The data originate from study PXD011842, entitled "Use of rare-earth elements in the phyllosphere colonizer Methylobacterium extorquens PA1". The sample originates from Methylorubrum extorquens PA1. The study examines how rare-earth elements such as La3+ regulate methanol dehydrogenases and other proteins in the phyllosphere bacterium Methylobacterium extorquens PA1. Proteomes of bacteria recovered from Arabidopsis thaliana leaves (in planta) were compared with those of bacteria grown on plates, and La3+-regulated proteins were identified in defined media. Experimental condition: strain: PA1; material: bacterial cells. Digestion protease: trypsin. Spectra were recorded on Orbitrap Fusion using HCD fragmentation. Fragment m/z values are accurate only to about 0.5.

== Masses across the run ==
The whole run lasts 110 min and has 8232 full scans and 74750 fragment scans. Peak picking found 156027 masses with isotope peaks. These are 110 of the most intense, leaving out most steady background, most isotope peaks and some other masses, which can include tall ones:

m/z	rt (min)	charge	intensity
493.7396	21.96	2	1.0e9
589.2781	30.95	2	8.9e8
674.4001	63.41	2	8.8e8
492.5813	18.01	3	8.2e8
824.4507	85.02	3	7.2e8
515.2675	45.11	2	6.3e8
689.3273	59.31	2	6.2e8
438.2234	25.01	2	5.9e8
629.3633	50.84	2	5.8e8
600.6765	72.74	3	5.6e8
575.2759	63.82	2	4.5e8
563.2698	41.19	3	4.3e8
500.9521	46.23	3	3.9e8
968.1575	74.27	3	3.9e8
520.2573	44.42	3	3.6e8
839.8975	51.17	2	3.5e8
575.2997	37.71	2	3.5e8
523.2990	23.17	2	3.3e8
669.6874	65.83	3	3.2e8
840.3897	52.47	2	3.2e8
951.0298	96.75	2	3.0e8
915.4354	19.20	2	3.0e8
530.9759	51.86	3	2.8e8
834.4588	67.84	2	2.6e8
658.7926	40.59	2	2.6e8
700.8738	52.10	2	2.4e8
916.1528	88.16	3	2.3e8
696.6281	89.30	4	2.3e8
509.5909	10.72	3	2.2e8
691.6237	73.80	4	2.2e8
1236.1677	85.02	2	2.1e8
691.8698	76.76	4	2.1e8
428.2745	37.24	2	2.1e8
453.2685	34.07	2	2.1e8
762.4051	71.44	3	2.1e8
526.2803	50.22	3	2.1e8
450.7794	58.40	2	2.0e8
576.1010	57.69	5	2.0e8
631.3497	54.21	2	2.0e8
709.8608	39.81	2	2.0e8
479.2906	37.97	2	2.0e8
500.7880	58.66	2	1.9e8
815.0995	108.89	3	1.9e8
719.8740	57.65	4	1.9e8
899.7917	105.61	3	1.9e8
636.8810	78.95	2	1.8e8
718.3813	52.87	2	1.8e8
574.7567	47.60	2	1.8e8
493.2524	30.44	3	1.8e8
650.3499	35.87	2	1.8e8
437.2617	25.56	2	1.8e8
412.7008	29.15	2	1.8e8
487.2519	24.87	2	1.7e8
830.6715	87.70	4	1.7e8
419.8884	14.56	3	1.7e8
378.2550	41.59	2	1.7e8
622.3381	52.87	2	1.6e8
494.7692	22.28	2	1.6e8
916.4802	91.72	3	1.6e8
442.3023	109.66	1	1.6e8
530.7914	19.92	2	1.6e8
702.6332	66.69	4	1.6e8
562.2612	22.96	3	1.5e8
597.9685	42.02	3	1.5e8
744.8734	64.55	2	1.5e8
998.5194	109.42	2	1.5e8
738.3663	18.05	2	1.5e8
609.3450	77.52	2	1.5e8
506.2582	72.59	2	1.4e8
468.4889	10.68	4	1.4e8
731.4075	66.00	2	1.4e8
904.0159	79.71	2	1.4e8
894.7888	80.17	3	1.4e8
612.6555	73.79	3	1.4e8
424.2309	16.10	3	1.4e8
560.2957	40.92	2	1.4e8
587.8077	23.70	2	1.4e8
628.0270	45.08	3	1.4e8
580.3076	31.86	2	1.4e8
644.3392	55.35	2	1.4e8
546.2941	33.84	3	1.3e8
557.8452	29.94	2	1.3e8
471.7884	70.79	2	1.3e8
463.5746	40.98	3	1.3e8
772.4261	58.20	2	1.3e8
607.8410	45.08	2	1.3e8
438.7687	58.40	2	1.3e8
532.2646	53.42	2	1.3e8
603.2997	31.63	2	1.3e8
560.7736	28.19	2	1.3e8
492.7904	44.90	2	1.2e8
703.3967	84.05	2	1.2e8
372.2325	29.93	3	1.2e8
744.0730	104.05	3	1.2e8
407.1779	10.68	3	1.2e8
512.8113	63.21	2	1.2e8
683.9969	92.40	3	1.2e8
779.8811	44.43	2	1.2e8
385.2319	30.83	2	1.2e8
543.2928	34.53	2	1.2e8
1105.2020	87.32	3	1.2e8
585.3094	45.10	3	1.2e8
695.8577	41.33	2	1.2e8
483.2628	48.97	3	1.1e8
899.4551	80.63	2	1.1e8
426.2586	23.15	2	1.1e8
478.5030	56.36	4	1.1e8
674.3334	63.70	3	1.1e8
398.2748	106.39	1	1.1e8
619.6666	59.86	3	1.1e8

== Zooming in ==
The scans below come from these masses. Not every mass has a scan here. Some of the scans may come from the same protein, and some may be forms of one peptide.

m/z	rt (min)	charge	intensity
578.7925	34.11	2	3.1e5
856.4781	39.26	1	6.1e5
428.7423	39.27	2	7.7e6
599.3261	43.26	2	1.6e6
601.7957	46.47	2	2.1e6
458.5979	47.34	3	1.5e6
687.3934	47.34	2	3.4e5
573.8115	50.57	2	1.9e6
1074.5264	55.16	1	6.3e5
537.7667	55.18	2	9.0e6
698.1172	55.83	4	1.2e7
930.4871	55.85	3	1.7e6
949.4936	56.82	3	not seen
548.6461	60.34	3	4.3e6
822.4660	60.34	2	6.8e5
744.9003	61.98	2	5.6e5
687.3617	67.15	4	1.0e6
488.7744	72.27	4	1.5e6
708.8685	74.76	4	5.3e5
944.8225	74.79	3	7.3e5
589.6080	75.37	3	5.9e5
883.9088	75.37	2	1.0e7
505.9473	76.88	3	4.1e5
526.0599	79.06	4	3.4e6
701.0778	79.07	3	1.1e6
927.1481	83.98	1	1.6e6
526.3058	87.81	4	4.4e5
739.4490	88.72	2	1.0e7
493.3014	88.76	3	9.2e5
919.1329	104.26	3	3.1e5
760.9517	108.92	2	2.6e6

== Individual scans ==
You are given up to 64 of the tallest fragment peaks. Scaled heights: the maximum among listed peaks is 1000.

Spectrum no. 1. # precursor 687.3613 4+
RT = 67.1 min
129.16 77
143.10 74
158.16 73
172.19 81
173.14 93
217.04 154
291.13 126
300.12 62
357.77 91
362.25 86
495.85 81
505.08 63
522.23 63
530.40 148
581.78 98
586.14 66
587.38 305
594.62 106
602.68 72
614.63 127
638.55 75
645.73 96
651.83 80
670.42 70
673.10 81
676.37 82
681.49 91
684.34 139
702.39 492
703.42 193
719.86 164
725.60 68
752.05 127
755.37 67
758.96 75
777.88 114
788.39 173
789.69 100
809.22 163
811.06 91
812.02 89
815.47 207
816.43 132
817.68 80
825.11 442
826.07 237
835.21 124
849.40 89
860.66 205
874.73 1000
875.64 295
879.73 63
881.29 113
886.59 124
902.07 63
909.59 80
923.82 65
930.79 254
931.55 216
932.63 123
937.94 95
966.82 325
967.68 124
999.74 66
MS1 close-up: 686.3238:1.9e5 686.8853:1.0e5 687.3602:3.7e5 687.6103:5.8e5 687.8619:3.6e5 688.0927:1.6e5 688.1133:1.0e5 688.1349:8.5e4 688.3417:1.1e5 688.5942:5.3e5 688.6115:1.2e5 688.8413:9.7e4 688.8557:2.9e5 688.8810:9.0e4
Peak labels:
- 291.13: y3 +SGK
- 362.25: y4 +A
- 530.40: y6 +PA
- 587.38: y7 +G
- 702.39: y8 +D
- 815.47: y9 +I
- 886.59: y10 +A
- 999.74: y11 +I
- 719.86: b13++
- 825.11: b15++ +PL
- 874.73: b16++ +V
- 966.82: b18++ +IA
- 129.16: y1-H2O
- 684.34: y8-H2O or b12++
- 703.42: y8 M+1
- 816.43: y9 M+1
Top candidate: MISDDIAVHRDNAPLVIAIDGPAASGK
Confidence: 0.99
Protein: Cytidylate kinase (cmk, A0A2N9ASR6, Methylorubrum extorquens)

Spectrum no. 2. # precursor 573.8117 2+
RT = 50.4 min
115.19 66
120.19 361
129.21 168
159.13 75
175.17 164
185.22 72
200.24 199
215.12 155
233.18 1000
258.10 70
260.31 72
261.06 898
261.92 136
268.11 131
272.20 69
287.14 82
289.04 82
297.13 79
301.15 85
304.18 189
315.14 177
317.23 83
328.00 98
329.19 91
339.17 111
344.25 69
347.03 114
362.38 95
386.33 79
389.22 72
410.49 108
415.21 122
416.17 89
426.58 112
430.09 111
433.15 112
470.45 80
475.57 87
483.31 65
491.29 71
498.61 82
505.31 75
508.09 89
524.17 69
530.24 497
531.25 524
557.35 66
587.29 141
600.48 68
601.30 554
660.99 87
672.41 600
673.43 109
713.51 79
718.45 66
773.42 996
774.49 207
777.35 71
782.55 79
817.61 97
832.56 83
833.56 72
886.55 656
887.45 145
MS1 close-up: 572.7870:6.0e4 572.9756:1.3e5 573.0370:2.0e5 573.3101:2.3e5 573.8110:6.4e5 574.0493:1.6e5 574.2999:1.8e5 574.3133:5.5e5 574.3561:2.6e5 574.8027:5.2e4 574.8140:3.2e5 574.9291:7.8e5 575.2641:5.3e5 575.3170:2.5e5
Peak labels:
- 175.17: y1 +R
- 304.18: y2 +E
- 433.15: y3 +E
- 530.24: y4 +P
- 601.30: y5 +A
- 301.15: y5++
- 672.41: y6 +A
- 773.42: y7 +T
- 886.55: y8 +I
- 261.06: b2 +LF
- 287.14: y2-NH3
- 415.21: y3-H2O
- 233.18: a2
- 120.19: Imm-F
- 673.43: y6 M+1
- 774.49: y7 M+1
- 887.45: y8 M+1
Top candidate: LFITAAPEER
Confidence: 0.99
Protein: Cytidylate kinase (cmk, A0A2N9ASR6, Methylorubrum extorquens)

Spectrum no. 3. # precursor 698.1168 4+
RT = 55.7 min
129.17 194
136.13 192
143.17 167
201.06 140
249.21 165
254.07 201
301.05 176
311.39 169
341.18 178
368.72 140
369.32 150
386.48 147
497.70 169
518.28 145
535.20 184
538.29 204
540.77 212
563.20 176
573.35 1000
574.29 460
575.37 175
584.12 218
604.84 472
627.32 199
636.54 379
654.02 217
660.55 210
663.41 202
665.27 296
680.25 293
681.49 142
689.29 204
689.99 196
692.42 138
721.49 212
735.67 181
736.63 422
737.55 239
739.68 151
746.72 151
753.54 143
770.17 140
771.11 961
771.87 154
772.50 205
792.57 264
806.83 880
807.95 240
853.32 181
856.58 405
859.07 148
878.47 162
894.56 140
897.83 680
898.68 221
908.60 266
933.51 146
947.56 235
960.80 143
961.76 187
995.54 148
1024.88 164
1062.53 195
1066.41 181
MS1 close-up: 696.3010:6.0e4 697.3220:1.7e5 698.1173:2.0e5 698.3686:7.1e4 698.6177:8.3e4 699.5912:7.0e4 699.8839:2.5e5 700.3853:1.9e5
Peak labels:
- 573.35: y6
- 736.63: y7 +Y
- 143.17: b2 +AA
- 636.54: b7
- 878.47: b9 +EI
- 665.27: b14++
- 721.49: b15++ +L
- 771.11: b16++ +V
- 806.83: b17++ +A
- 604.84: b19+++ +VT
- 897.83: b19-H2O++
- 136.13: Imm-Y
- 574.29: y6 M+1
- 737.55: y7 M+1
Top candidate: AALHAATEIGAQHGLVAVTAGNYGGNLGR
Confidence: 0.90
Protein: Formylmethanofuran--tetrahydromethanopterin formyltransferase (ffsA, A0ABF7PFI7, Methylorubrum extorquens)

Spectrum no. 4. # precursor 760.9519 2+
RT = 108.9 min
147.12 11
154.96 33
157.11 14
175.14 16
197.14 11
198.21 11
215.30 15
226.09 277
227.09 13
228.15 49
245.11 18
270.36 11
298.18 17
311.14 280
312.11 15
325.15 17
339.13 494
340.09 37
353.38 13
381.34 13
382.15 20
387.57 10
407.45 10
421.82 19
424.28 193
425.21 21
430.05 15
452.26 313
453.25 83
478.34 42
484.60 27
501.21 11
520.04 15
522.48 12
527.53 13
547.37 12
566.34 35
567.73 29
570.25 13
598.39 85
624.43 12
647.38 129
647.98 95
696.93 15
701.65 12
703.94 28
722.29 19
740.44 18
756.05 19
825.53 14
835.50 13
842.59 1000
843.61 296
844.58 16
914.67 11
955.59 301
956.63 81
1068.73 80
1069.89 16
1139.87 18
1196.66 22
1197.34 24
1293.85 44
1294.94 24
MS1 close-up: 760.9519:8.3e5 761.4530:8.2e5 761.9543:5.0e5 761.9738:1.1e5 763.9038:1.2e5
Peak labels:
- 175.14: y1 +R
- 598.39: y6
- 842.59: y8 +PF
- 955.59: y9 +L
- 478.34: y9++
- 1068.73: y10 +I
- 1196.66: y12 +GA
- 1293.85: y13 +P
- 647.38: y13++
- 703.94: y14++ +I
- 228.15: b2 +(carb)-AI
- 453.25: b5 +PGA
- 566.34: b6 +I
- 843.61: y8 M+1
- 956.63: y9 M+1
- 1069.89: y10 M+1
- 1294.94: y13 M+1
Top candidate: (carb)-AIPGAILPFPGGIVR
Confidence: 0.85
Protein: Formylmethanofuran--tetrahydromethanopterin formyltransferase (ffsA, A0ABF7PFI7, Methylorubrum extorquens)

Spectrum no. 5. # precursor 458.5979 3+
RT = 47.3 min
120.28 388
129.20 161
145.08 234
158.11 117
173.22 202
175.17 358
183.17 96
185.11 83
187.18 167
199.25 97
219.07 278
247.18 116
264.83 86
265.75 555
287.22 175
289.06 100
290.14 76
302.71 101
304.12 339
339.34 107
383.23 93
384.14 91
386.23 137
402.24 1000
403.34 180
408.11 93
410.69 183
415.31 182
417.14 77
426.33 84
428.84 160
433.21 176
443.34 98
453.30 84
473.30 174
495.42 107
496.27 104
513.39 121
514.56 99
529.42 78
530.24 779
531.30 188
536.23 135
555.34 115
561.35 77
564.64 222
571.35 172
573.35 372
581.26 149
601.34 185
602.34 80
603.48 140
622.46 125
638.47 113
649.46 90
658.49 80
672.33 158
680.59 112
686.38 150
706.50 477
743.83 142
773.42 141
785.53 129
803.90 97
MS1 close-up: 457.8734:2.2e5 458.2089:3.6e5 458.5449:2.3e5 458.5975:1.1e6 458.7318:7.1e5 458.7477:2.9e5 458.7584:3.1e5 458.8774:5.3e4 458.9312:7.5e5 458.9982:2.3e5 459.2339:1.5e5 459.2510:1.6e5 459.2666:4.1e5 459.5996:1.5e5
Against scan 2, this peptide measures about 227.16 Da heavier. The peaks in common include scan 2's y1, y2, y3, y4, y5 and y6.
Peak labels:
- 175.17: y1 +R
- 304.12: y2 +E
- 433.21: y3 +E
- 530.24: y4 +P
- 265.75: y4++
- 601.34: y5 +A
- 672.33: y6 +A
- 158.11: y1-NH3
- 773.42: y7 or b7
- 120.28: Imm-F
- 531.30: y4 M+1
- 602.34: y5 M+1
Top candidate: VKLFITAAPEER
Confidence: 0.99
Protein: Cytidylate kinase (cmk, A0A2N9ASR6, Methylorubrum extorquens)

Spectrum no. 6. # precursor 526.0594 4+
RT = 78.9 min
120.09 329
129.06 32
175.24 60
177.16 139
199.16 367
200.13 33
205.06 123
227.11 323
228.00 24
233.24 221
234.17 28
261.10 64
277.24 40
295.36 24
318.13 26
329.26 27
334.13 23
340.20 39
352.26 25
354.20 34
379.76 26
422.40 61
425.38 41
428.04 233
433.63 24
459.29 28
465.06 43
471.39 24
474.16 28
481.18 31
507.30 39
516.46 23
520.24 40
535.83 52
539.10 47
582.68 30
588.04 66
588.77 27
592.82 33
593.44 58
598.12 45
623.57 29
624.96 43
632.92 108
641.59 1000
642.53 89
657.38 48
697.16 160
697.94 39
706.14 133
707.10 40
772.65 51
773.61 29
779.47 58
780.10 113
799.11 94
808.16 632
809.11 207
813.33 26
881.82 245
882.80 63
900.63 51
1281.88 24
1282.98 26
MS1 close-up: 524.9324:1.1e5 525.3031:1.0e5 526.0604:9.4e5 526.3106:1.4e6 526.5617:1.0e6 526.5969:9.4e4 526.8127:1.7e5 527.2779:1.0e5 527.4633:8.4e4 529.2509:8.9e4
Peak labels:
- 175.24: y1 +R
- 657.38: y5
- 329.26: y5++
- 772.65: y6 +D
- 900.63: y7 +K
- 1281.88: y11
- 641.59: y11++
- 428.04: y11+++
- 706.14: y12++ +E
- 779.47: y13++ +F
- 808.16: y14++ +G
- 881.82: y15++ +F
- 227.11: b2 +IL
- 340.20: b3 +L
- 697.16: y12-H2O++
- 799.11: y14-H2O++
- 199.16: a2
- 120.09: Imm-F
- 773.61: y6 M+1
Top candidate: ILLFGFEPNGLKDQLLKR
Confidence: 0.99
Protein: Formylmethanofuran--tetrahydromethanopterin formyltransferase (ffsA, A0ABF7PFI7, Methylorubrum extorquens)

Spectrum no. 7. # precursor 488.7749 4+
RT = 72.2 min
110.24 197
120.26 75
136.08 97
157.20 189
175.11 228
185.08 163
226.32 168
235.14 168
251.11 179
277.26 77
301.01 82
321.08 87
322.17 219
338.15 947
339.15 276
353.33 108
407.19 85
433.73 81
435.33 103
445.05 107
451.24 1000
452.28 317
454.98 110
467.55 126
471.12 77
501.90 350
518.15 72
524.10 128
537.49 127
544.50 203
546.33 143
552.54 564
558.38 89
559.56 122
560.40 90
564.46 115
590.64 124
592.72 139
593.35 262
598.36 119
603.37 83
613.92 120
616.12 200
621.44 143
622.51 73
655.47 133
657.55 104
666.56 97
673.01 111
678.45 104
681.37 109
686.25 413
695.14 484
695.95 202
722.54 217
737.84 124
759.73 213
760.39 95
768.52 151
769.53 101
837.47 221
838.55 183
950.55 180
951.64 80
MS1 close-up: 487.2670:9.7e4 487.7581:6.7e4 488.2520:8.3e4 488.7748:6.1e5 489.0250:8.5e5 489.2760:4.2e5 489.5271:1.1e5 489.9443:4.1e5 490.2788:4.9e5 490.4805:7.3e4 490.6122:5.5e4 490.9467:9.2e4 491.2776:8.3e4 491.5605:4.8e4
Peak labels:
- 175.11: y1 +R
- 338.15: y2 +Y
- 451.24: y3 +I
- 226.32: y3++
- 564.46: y4 +L
- 621.44: y5 +G
- 722.54: y6 +T
- 837.47: y7 +D
- 950.55: y8 +L
- 544.50: y9++ +H
- 592.72: y10++ +P
- 759.73: y13++ +YGL
- 552.54: y14+++ +H
- 185.08: b2 +LA
- 435.33: b4 +LH
- 598.36: b5 +Y
- 655.47: b6 +G
- 768.52: b7 +L
- 501.90: b9++ +PH
- 558.38: b10++ +L
- 616.12: b11++ +D
- 666.56: b12++ +T
- 695.14: b13++ +G
- 546.33: y4-H2O
- 603.37: y5-H2O
- 136.08: Imm-Y
- 452.28: y3 M+1
- 622.51: y5 M+1
- 951.64: y8 M+1
Top candidate: LALHYGLPHLDTGLIYR
Confidence: 0.50
Runners-up: LALHYGLPHLDTGLLYR (0.50)
Protein: Cytidylate kinase (cmk, A0A2N9ASR6, Methylorubrum extorquens)

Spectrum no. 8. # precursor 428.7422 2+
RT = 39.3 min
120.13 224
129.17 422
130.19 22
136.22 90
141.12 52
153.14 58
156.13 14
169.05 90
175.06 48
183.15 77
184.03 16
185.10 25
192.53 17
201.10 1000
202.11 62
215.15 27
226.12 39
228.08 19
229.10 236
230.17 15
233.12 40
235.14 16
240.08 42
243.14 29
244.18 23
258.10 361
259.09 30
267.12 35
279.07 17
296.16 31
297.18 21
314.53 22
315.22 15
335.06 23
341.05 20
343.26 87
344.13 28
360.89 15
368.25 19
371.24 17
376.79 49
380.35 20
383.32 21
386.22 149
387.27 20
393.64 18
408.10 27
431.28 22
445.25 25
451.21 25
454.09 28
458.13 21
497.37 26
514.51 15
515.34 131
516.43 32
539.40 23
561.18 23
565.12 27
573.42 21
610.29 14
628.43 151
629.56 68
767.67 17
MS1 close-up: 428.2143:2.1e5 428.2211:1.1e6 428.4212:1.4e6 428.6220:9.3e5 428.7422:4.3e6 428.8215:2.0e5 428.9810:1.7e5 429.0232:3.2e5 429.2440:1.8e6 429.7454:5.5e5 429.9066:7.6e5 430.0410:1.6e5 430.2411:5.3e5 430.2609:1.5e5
Peak labels:
- 258.10: y3 +PAA
- 386.22: y4 +K
- 515.34: y5 +E
- 628.43: y6 +L
- 229.10: b2 +DL
- 240.08: y3-H2O
- 201.10: a2
- 387.27: y4 M+1
- 516.43: y5 M+1
- 629.56: y6 M+1
Top candidate: DLLEKPAA
Confidence: 0.95
Protein: Formylmethanofuran--tetrahydromethanopterin formyltransferase (ffsA, A0ABF7PFI7, Methylorubrum extorquens)

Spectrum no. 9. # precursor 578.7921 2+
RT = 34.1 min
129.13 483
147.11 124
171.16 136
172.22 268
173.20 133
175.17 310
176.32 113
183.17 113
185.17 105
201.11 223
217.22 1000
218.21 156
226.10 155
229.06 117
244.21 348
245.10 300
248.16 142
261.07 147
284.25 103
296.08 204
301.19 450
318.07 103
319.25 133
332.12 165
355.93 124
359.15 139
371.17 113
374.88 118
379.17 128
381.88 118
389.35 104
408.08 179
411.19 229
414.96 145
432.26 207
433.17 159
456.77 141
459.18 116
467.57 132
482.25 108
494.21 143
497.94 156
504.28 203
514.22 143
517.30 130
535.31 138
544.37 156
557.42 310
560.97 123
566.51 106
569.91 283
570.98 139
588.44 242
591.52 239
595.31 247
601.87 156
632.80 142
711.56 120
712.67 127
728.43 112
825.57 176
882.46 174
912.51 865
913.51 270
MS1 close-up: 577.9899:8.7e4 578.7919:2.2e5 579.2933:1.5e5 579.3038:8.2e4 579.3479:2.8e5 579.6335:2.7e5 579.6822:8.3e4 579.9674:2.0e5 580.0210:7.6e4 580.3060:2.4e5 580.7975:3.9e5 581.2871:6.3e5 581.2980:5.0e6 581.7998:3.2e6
Peak labels:
- 175.17: y1 +R
- 411.19: y3 +VH
- 482.25: y4 +A
- 595.31: y5 +I
- 912.51: y8 +SDD
- 456.77: y8++
- 332.12: b3 +MIS
- 217.22: a2
- 569.91: parent-H2O++
- 913.51: y8 M+1
Top candidate: MISDDIAVHR
Confidence: 0.90
Protein: Cytidylate kinase (cmk, A0A2N9ASR6, Methylorubrum extorquens)

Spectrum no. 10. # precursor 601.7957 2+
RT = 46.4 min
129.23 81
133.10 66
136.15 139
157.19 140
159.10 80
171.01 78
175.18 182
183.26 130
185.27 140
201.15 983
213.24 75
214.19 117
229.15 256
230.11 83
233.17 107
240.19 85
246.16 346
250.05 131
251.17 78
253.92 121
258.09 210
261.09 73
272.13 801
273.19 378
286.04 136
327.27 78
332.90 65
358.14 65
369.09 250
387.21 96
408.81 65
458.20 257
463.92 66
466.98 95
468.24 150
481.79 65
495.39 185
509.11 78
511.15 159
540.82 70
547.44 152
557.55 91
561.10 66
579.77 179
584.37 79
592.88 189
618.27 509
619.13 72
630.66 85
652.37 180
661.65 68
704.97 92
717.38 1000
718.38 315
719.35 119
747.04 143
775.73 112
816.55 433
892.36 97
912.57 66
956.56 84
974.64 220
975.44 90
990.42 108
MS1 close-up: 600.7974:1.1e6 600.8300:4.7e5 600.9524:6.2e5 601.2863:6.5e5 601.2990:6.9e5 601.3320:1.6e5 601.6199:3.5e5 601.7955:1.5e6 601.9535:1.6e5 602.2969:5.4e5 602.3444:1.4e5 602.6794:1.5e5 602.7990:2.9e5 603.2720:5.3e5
Peak labels:
- 175.18: y1 +R
- 246.16: y2 +A
- 458.20: y4 +PD
- 618.27: y5 +C(cam)
- 717.38: y6 +V
- 816.55: y7 +V
- 408.81: y7++
- 974.64: y9 +GT
- 229.15: b2 +DI
- 286.04: b3 +G
- 387.21: b4 +T
- 157.19: y1-H2O
- 468.24: b5-H2O
- 201.15: a2
- 258.09: a3
- 592.88: parent-H2O++
- 619.13: y5 M+1
- 718.38: y6 M+1
- 975.44: y9 M+1
Top candidate: DIGTVVC(cam)PDAR
Confidence: 0.99
Protein: Cytidylate kinase (cmk, A0A2N9ASR6, Methylorubrum extorquens)

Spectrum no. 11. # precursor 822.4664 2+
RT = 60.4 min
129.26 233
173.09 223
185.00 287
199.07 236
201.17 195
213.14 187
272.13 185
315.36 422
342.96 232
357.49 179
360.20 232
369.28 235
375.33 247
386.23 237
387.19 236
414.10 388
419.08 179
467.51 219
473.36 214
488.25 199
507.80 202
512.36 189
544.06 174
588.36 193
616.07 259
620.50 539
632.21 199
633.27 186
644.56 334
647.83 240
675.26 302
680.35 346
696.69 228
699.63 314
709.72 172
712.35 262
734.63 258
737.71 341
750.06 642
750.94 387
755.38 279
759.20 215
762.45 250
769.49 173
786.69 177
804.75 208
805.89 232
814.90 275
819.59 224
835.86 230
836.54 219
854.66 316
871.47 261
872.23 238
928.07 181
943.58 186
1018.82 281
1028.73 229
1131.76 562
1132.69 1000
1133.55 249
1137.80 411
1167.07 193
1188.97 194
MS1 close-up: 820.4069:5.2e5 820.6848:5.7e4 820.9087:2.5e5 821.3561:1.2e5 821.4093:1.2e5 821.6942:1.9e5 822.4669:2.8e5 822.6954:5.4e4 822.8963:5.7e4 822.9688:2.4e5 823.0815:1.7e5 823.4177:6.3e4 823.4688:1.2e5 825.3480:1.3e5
Peak labels:
- 360.20: y3 +GRK
- 473.36: y4 +L
- 620.50: y5 +F
- 1131.76: y11
- 616.07: y12++ +V
- 680.35: y14++ +GA
- 737.71: y15++ +D
- 414.10: b5
- 129.26: y1-H2O
- 943.58: y8-NH3
- 386.23: a5
Top candidate: AVDGAVGGGNLLFLGRK
Confidence: 0.99
Protein: Formylmethanofuran--tetrahydromethanopterin formyltransferase (ffsA, A0ABF7PFI7, Methylorubrum extorquens)

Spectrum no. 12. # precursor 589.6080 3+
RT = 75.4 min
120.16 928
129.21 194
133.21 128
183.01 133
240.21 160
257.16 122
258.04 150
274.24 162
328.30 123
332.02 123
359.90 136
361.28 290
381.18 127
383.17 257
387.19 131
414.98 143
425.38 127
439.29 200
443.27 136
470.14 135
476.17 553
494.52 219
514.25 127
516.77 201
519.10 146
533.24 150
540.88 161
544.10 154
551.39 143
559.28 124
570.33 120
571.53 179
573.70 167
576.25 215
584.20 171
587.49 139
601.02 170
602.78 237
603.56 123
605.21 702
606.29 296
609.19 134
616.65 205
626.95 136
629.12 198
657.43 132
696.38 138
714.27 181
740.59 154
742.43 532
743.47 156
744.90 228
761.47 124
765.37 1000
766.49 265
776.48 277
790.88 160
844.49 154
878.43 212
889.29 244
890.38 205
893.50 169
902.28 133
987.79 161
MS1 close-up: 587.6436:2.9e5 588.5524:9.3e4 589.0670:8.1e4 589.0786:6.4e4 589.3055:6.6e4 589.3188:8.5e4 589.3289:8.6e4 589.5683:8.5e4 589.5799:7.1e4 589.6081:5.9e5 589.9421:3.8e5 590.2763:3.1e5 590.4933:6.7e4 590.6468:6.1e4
Peak labels:
- 274.24: y2 +VR
- 361.28: y3 +S
- 476.17: y4 +D
- 605.21: y5 +E
- 765.37: y6 +C(cam)
- 878.43: y7 +L
- 742.43: b7
- 889.29: b8 +F
- 257.16: y2-NH3
- 120.16: Imm-F
- 743.47: b7 M+1
- 766.49: y6 M+1
Top candidate: IPVMDGEFLC(cam)EDSVR
Confidence: 0.99
Protein: Formylmethanofuran--tetrahydromethanopterin formyltransferase (ffsA, A0ABF7PFI7, Methylorubrum extorquens)

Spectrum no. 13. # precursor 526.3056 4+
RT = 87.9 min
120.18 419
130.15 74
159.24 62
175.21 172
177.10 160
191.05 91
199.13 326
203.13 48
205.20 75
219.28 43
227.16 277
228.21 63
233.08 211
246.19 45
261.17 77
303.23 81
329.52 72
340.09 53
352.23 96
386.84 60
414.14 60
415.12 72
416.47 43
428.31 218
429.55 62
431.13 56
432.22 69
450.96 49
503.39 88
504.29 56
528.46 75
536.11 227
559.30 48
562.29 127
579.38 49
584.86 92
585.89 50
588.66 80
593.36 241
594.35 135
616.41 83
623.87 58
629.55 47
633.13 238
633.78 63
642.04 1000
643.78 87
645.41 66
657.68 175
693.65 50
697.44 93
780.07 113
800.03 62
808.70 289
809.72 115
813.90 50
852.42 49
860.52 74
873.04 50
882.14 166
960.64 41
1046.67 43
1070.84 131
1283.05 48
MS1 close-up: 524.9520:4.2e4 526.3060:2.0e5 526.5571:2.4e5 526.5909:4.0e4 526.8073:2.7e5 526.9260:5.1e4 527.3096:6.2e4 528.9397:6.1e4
Relative to scan 6, this peptide measures about 0.98 Da heavier. The peaks in common include scan 6's b2, y1, y5, y5++, y11++ and y15++.
Peak labels:
- 175.21: y1 +R
- 303.23: y2 +K
- 416.47: y3 +L
- 657.68: y5 +QL
- 329.52: y5++
- 386.84: y6++ +D
- 450.96: y7++ +K
- 1070.84: y9 +GL
- 536.11: y9++
- 1283.05: y11 +PN(deam)
- 642.04: y11++
- 780.07: y13++ +FE
- 808.70: y14++ +G
- 882.14: y15++ +F
- 588.66: y15+++
- 227.16: b2 +IL
- 643.78: b17+++
- 633.13: y11-H2O++
- 697.44: y12-H2O++
- 199.13: a2
- 120.18: Imm-F
Top candidate: ILLFGFEPN(deam)GLKDQLLKR
Confidence: 0.95
Protein: Formylmethanofuran--tetrahydromethanopterin formyltransferase (ffsA, A0ABF7PFI7, Methylorubrum extorquens)

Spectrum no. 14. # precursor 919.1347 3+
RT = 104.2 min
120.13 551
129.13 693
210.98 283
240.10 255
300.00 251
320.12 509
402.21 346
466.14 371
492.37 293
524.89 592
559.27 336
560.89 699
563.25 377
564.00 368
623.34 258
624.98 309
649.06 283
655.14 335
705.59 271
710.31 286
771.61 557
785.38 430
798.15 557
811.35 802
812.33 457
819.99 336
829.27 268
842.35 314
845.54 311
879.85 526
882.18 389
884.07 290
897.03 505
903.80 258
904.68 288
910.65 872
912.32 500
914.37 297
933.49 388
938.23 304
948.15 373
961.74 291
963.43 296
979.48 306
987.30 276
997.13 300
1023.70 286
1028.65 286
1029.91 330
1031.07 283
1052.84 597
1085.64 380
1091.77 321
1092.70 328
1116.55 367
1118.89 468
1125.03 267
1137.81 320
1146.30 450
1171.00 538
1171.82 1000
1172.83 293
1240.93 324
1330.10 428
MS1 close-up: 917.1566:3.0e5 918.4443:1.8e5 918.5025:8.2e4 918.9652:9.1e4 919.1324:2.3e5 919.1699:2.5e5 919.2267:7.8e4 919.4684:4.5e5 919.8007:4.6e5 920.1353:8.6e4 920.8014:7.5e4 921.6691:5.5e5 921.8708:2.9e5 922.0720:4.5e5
Peak labels: none
Top candidate: unknown

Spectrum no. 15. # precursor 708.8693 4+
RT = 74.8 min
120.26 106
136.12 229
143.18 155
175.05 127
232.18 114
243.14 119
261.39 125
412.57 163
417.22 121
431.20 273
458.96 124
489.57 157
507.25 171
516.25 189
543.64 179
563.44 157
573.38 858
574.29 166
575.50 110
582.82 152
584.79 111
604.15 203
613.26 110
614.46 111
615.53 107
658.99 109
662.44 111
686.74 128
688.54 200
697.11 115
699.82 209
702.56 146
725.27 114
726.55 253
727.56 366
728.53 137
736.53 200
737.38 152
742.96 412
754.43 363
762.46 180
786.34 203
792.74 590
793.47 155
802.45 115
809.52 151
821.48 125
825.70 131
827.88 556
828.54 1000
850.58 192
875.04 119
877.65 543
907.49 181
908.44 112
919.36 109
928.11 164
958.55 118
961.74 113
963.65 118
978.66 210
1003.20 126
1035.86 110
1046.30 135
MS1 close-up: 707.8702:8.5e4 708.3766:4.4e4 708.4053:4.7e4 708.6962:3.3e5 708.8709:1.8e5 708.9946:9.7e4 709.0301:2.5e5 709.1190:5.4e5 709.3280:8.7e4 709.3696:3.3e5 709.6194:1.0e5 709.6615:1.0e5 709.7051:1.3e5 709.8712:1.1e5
Peak labels: none
Top candidate: not identified

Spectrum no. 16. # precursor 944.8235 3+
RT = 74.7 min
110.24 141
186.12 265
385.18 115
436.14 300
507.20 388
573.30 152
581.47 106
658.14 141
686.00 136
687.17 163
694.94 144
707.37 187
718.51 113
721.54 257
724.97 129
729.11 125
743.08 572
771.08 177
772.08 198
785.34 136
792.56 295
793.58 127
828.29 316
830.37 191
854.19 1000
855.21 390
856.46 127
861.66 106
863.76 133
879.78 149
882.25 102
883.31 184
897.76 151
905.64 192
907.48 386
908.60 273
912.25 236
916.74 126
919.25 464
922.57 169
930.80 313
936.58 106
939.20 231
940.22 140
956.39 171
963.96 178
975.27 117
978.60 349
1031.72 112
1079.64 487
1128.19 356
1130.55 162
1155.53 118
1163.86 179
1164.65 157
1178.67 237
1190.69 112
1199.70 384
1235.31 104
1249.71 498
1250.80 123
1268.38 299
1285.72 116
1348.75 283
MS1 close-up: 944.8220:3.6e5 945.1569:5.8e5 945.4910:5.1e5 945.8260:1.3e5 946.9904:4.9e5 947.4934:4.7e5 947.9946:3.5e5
Against scan 3, this peptide measures about 43.01 Da heavier. Recurring here: scan 3's y6. Moved by the same mass, divided by the ion's charge: that scan's b2 to 186.12, b15++ to 743.08, b16++ to 792.56.
Peak labels:
- 573.30: y6
- 907.48: y9 +GNY
- 1079.64: y11 +TA
- 1178.67: y12 +V
- 1249.71: y13 +A
- 1348.75: y14 +V
- 1128.19: y23++
- 1163.86: y24++ +A
- 186.12: b2 +(carb)-AA
- 436.14: b4 +LH
- 507.20: b5 +A
- 658.14: b13++
- 743.08: b15++ +GL
- 792.56: b16++ +V
- 963.96: b20++
- 1130.55: b23++ +GNY
- 830.37: b26+++ +GGN
- 828.29: b17++ or y17++
- 919.25: b19-H2O++ or y19-H2O++
- 978.60: b10 or y10
- 939.20: parent-H2O+++
- 110.24: Imm-H
- 908.60: y9 M+1
- 1250.80: y13 M+1
Top candidate: (carb)-AALHAATEIGAQHGLVAVTAGNYGGNLGR
Confidence: 0.55
Protein: Formylmethanofuran--tetrahydromethanopterin formyltransferase (ffsA, A0ABF7PFI7, Methylorubrum extorquens), if the peptide is right

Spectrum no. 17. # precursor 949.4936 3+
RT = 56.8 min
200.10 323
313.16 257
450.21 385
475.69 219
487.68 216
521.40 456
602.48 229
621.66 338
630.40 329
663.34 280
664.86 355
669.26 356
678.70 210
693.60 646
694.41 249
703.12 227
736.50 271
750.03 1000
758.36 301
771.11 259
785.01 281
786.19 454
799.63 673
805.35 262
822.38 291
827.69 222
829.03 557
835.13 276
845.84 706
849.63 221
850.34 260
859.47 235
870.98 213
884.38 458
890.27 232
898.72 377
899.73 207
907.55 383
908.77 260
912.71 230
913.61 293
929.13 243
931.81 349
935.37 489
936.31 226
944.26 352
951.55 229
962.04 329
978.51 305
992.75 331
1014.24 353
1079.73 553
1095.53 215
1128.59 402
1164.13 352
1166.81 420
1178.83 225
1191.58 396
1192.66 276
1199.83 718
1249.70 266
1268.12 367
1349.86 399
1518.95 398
Relative to scan 3, this peptide measures about 57.02 Da heavier. Shared peaks include scan 3's y7. Moved by the same mass, divided by the ion's charge: scan 3's b2 to 200.10, b15++ to 750.03, b16++ to 799.63.
Peak labels:
- 736.50: y7
- 850.34: y8 +N
- 907.55: y9 +G
- 978.51: y10 +A
- 1079.73: y11 +T
- 1178.83: y12 +V
- 1249.70: y13 +A
- 1518.95: y16 +GLV
- 1268.12: y26++
- 845.84: y26+++
- 200.10: b2 +(cam)-AA
- 313.16: b3 +L
- 450.21: b4 +H
- 521.40: b5 +A
- 822.38: b8 +ATE
- 992.75: b10 +IG
- 1191.58: b12 +AQ
- 664.86: b13++ +H
- 750.03: b15++ +GL
- 799.63: b16++ +V
- 935.37: b19++ +AVT
- 693.60: b14++ or b7
- 835.13: b17++ or b26+++
- 1192.66: b12 M+1
Top candidate: (cam)-AALHAATEIGAQHGLVAVTAGNYGGNLGR
Confidence: 0.70
Protein: Formylmethanofuran--tetrahydromethanopterin formyltransferase (ffsA, A0ABF7PFI7, Methylorubrum extorquens), if the peptide is right

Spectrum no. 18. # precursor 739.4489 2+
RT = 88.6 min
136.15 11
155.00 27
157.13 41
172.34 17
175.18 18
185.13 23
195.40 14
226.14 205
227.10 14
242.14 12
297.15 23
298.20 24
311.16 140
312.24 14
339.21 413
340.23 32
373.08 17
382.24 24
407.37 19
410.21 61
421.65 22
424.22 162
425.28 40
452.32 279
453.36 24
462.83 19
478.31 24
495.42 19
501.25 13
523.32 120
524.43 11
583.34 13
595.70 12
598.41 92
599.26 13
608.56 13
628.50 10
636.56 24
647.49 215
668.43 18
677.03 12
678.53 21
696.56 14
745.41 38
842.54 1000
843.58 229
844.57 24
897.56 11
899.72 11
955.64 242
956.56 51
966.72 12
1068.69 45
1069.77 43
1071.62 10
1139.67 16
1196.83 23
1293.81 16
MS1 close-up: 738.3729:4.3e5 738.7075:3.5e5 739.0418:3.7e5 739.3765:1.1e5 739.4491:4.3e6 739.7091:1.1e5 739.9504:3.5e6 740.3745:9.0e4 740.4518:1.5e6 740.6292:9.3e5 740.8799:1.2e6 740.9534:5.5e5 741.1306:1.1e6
Relative to scan 4, the neutral mass is about 43.01 Da lighter. Recurring here: that scan's y1, y6, y8, y9, y9++, y10, y12 and y13++. Shifted by that mass: that scan's b2 to 185.13, b5 to 410.21, b6 to 523.32.
Peak labels:
- 175.18: y1 +R
- 598.41: y6
- 745.41: y7 +F
- 842.54: y8 +P
- 421.65: y8++
- 955.64: y9 +L
- 478.31: y9++
- 1068.69: y10 +I
- 1196.83: y12 +GA
- 647.49: y13++ +P
- 185.13: b2 +AI
- 339.21: b4 +PG
- 410.21: b5 +A
- 523.32: b6 +I
- 636.56: b7 +L
- 311.16: a4
- 382.24: a5
- 524.43: b6 M+1
- 599.26: y6 M+1
- 843.58: y8 M+1
- 956.56: y9 M+1
Top candidate: AIPGAILPFPGGIVR
Confidence: 0.99
Protein: Formylmethanofuran--tetrahydromethanopterin formyltransferase (ffsA, A0ABF7PFI7, Methylorubrum extorquens)

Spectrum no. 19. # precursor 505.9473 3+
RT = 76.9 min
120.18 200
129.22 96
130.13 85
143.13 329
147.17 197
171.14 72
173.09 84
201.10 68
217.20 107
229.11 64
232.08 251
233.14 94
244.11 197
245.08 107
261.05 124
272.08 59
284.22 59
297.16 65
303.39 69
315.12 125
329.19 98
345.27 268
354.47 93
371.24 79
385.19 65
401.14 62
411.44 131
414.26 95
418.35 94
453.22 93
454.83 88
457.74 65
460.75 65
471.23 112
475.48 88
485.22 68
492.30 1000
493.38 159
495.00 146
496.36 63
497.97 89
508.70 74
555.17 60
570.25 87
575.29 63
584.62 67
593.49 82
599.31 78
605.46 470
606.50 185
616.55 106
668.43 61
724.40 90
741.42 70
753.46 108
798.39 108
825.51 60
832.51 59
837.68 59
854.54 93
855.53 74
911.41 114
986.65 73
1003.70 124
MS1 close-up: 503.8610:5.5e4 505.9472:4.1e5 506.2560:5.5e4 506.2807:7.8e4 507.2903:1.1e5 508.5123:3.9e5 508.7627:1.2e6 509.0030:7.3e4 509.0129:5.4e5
Against scan 11, this peptide measures about 128.10 Da lighter. The peaks in common include scan 11's b5. Shifted by that mass: that scan's y3 to 232.08 (y2 here), y4 to 345.27 (y3 here), y5 to 492.30 (y4 here), y11 to 1003.70 (y10 here).
Peak labels:
- 232.08: y2 +GR
- 345.27: y3 +L
- 492.30: y4 +F
- 605.46: y5 +L
- 303.39: y5++
- 832.51: y7 +NL
- 1003.70: y10 +GGG
- 171.14: b2 +AV
- 414.26: b5 +DGA
- 570.25: b7 +VG
- 798.39: b10 +GGN
- 911.41: b11 +L
- 143.13: a2
- 120.18: Imm-F
- 493.38: y4 M+1
- 606.50: y5 M+1
Top candidate: AVDGAVGGGNLLFLGR
Confidence: 0.99
Protein: Formylmethanofuran--tetrahydromethanopterin formyltransferase (ffsA, A0ABF7PFI7, Methylorubrum extorquens)

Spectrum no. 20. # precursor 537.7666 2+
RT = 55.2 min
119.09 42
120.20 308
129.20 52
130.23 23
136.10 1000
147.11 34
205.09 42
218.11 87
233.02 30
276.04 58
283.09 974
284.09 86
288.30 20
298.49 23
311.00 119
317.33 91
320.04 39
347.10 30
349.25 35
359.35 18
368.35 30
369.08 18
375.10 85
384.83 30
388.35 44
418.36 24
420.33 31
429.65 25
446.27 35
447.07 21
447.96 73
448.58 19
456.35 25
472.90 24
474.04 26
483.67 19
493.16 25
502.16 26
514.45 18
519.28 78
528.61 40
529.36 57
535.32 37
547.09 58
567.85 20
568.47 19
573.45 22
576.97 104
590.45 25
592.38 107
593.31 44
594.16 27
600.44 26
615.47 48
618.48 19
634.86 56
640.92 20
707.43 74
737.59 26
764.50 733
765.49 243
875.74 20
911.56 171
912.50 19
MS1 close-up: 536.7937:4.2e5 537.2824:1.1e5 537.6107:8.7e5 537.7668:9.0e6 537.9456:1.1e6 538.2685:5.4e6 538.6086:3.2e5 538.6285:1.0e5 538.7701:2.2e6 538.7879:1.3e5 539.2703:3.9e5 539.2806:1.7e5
Peak labels:
- 147.11: y1 +K
- 218.11: y2 +A
- 317.33: y3 +V
- 388.35: y4 +A
- 535.32: y5 +F
- 592.38: y6 +G
- 707.43: y7 +D
- 764.50: y8 +G
- 911.56: y9 +F
- 456.35: y9++
- 368.35: b3 +YFG
- 129.20: y1-H2O
- 283.09: a2
- 120.20: Imm-F
- 593.31: y6 M+1
- 765.49: y8 M+1
- 912.50: y9 M+1
Top candidate: YFGDGFAVAK
Confidence: 0.99
Protein: Formylmethanofuran--tetrahydromethanopterin formyltransferase (ffsA, A0ABF7PFI7, Methylorubrum extorquens)

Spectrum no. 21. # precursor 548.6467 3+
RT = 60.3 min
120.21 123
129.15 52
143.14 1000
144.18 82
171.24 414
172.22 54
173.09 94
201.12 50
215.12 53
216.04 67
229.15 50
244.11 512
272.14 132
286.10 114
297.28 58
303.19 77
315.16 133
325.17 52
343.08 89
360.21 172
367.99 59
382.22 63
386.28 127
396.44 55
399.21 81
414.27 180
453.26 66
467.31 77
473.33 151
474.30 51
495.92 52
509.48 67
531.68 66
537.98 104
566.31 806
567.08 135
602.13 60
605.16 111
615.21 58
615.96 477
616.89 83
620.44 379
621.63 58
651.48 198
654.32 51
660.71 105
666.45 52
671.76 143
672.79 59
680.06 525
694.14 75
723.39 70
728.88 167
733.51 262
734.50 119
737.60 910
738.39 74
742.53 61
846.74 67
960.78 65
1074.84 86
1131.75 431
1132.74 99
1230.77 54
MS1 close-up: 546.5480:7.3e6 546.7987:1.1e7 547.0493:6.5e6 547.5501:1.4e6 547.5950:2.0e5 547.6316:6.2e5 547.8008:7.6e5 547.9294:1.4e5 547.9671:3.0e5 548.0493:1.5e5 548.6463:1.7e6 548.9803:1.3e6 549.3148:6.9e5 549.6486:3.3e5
The same neutral mass as scan 11, in a different charge state and at about the same time. The peaks in common include scan 11's b5, y3, y4, y5, y11, y12++, y14++ and y15++.
Peak labels:
- 303.19: y2 +RK
- 360.21: y3 +G
- 473.33: y4 +L
- 620.44: y5 +F
- 733.51: y6 +L
- 846.74: y7 +L
- 960.78: y8 +N
- 509.48: y9++ +G
- 537.98: y10++ +G
- 1131.75: y11 +G
- 566.31: y11++
- 1230.77: y12 +V
- 615.96: y12++
- 651.48: y13++ +A
- 680.06: y14++ +G
- 737.60: y15++ +D
- 171.24: b2 +AV
- 286.10: b3 +D
- 414.27: b5 +GA
- 129.15: y1-H2O
- 325.17: b4-H2O
- 666.45: b9-H2O
- 143.14: a2
- 315.16: a4
- 386.28: a5
- 343.08: b4 or b9++
- 671.76: b15++ or y14-NH3++
- 120.21: Imm-F
- 474.30: y4 M+1
- 621.63: y5 M+1
- 734.50: y6 M+1
- 1132.74: y11 M+1
Top candidate: AVDGAVGGGNLLFLGRK
Confidence: 0.99
Protein: Formylmethanofuran--tetrahydromethanopterin formyltransferase (ffsA, A0ABF7PFI7, Methylorubrum extorquens)

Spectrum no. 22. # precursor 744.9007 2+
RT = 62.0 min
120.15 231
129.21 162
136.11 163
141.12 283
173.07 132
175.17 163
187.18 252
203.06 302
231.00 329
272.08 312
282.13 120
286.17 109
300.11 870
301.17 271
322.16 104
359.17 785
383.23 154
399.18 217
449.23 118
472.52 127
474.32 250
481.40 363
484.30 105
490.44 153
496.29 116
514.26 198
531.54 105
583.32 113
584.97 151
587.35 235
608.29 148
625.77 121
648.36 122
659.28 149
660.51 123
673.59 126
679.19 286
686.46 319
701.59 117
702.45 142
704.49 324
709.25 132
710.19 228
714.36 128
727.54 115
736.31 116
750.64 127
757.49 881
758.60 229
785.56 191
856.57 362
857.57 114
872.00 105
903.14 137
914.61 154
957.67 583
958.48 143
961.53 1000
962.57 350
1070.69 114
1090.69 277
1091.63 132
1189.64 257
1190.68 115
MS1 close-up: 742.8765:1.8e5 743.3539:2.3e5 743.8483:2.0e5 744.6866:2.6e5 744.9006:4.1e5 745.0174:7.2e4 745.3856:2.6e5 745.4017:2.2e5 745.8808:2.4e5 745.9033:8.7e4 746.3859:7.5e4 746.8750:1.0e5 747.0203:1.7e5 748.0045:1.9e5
Peak labels:
- 175.17: y1 +R
- 359.17: y3 +PS
- 474.32: y4 +D
- 587.35: y5 +I
- 686.46: y6 +V
- 757.49: y7 +A
- 856.57: y8 +V
- 957.67: y9 +T
- 1070.69: y10 +L
- 231.00: b2 +TE
- 514.26: b5-H2O
- 714.36: b7-H2O
- 785.56: b8-H2O
- 203.06: a2
- 758.60: y7 M+1
- 857.57: y8 M+1
- 958.48: y9 M+1
Top candidate: TETSLTVAVIDPSR
Confidence: 0.99
Protein: ANTAR domain-containing protein (BK022_01320, A0A1S1PAY7, Methylorubrum extorquens)

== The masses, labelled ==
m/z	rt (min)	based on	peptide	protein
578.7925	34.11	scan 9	MISDDIAVHR	cmk
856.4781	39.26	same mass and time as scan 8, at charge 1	DLLEKPAA	ffsA
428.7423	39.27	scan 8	DLLEKPAA	ffsA
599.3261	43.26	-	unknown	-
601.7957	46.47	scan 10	DIGTVVC(cam)PDAR	cmk
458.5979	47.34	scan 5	VKLFITAAPEER	cmk
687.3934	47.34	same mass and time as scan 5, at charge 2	VKLFITAAPEER	cmk
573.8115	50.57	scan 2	LFITAAPEER	cmk
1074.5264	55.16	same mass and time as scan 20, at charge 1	YFGDGFAVAK	ffsA
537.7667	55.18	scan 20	YFGDGFAVAK	ffsA
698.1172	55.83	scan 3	AALHAATEIGAQHGLVAVTAGNYGGNLGR	ffsA
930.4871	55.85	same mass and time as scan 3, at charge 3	AALHAATEIGAQHGLVAVTAGNYGGNLGR	ffsA
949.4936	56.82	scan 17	(cam)-AALHAATEIGAQHGLVAVTAGNYGGNLGR (uncertain)	ffsA, if the peptide is right
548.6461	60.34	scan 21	AVDGAVGGGNLLFLGRK	ffsA
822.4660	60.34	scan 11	AVDGAVGGGNLLFLGRK	ffsA
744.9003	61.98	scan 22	TETSLTVAVIDPSR	ANTAR domain-containing protein (A0A1S1PAY7)
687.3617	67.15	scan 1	MISDDIAVHRDNAPLVIAIDGPAASGK	cmk
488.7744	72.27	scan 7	LALHYGLPHLDTGLIYR (I or L uncertain)	cmk
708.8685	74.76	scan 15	unknown	-
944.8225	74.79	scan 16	(carb)-AALHAATEIGAQHGLVAVTAGNYGGNLGR (uncertain)	ffsA, if the peptide is right
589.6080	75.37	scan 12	IPVMDGEFLC(cam)EDSVR	ffsA
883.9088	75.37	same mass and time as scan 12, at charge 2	IPVMDGEFLC(cam)EDSVR	ffsA
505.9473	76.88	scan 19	AVDGAVGGGNLLFLGR	ffsA
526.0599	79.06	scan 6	ILLFGFEPNGLKDQLLKR	ffsA
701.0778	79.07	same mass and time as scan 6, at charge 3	ILLFGFEPNGLKDQLLKR	ffsA
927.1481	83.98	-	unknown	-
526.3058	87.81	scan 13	ILLFGFEPN(deam)GLKDQLLKR	ffsA
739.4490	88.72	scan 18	AIPGAILPFPGGIVR	ffsA
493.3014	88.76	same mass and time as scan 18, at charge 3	AIPGAILPFPGGIVR	ffsA
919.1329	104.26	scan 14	unknown	-
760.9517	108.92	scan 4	(carb)-AIPGAILPFPGGIVR	ffsA

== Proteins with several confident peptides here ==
- Scans 1, 2, 5, 7, 9 and 10: 6 peptides of Cytidylate kinase (cmk, A0A2N9ASR6, Methylorubrum extorquens). These scans cover residues 1-27, 34-50 and 128-150 of its 222 residues.
- Scans 3, 4, 6, 8, 11, 12, 13, 18, 19, 20 and 21: 8 peptides of Formylmethanofuran--tetrahydromethanopterin formyltransferase (ffsA, A0ABF7PFI7, Methylorubrum extorquens). These scans cover residues 77-94, 125-134, 149-180, 197-211, 269-297 and 304-311 of its 311 residues. Scans 16 and 17 may belong here too.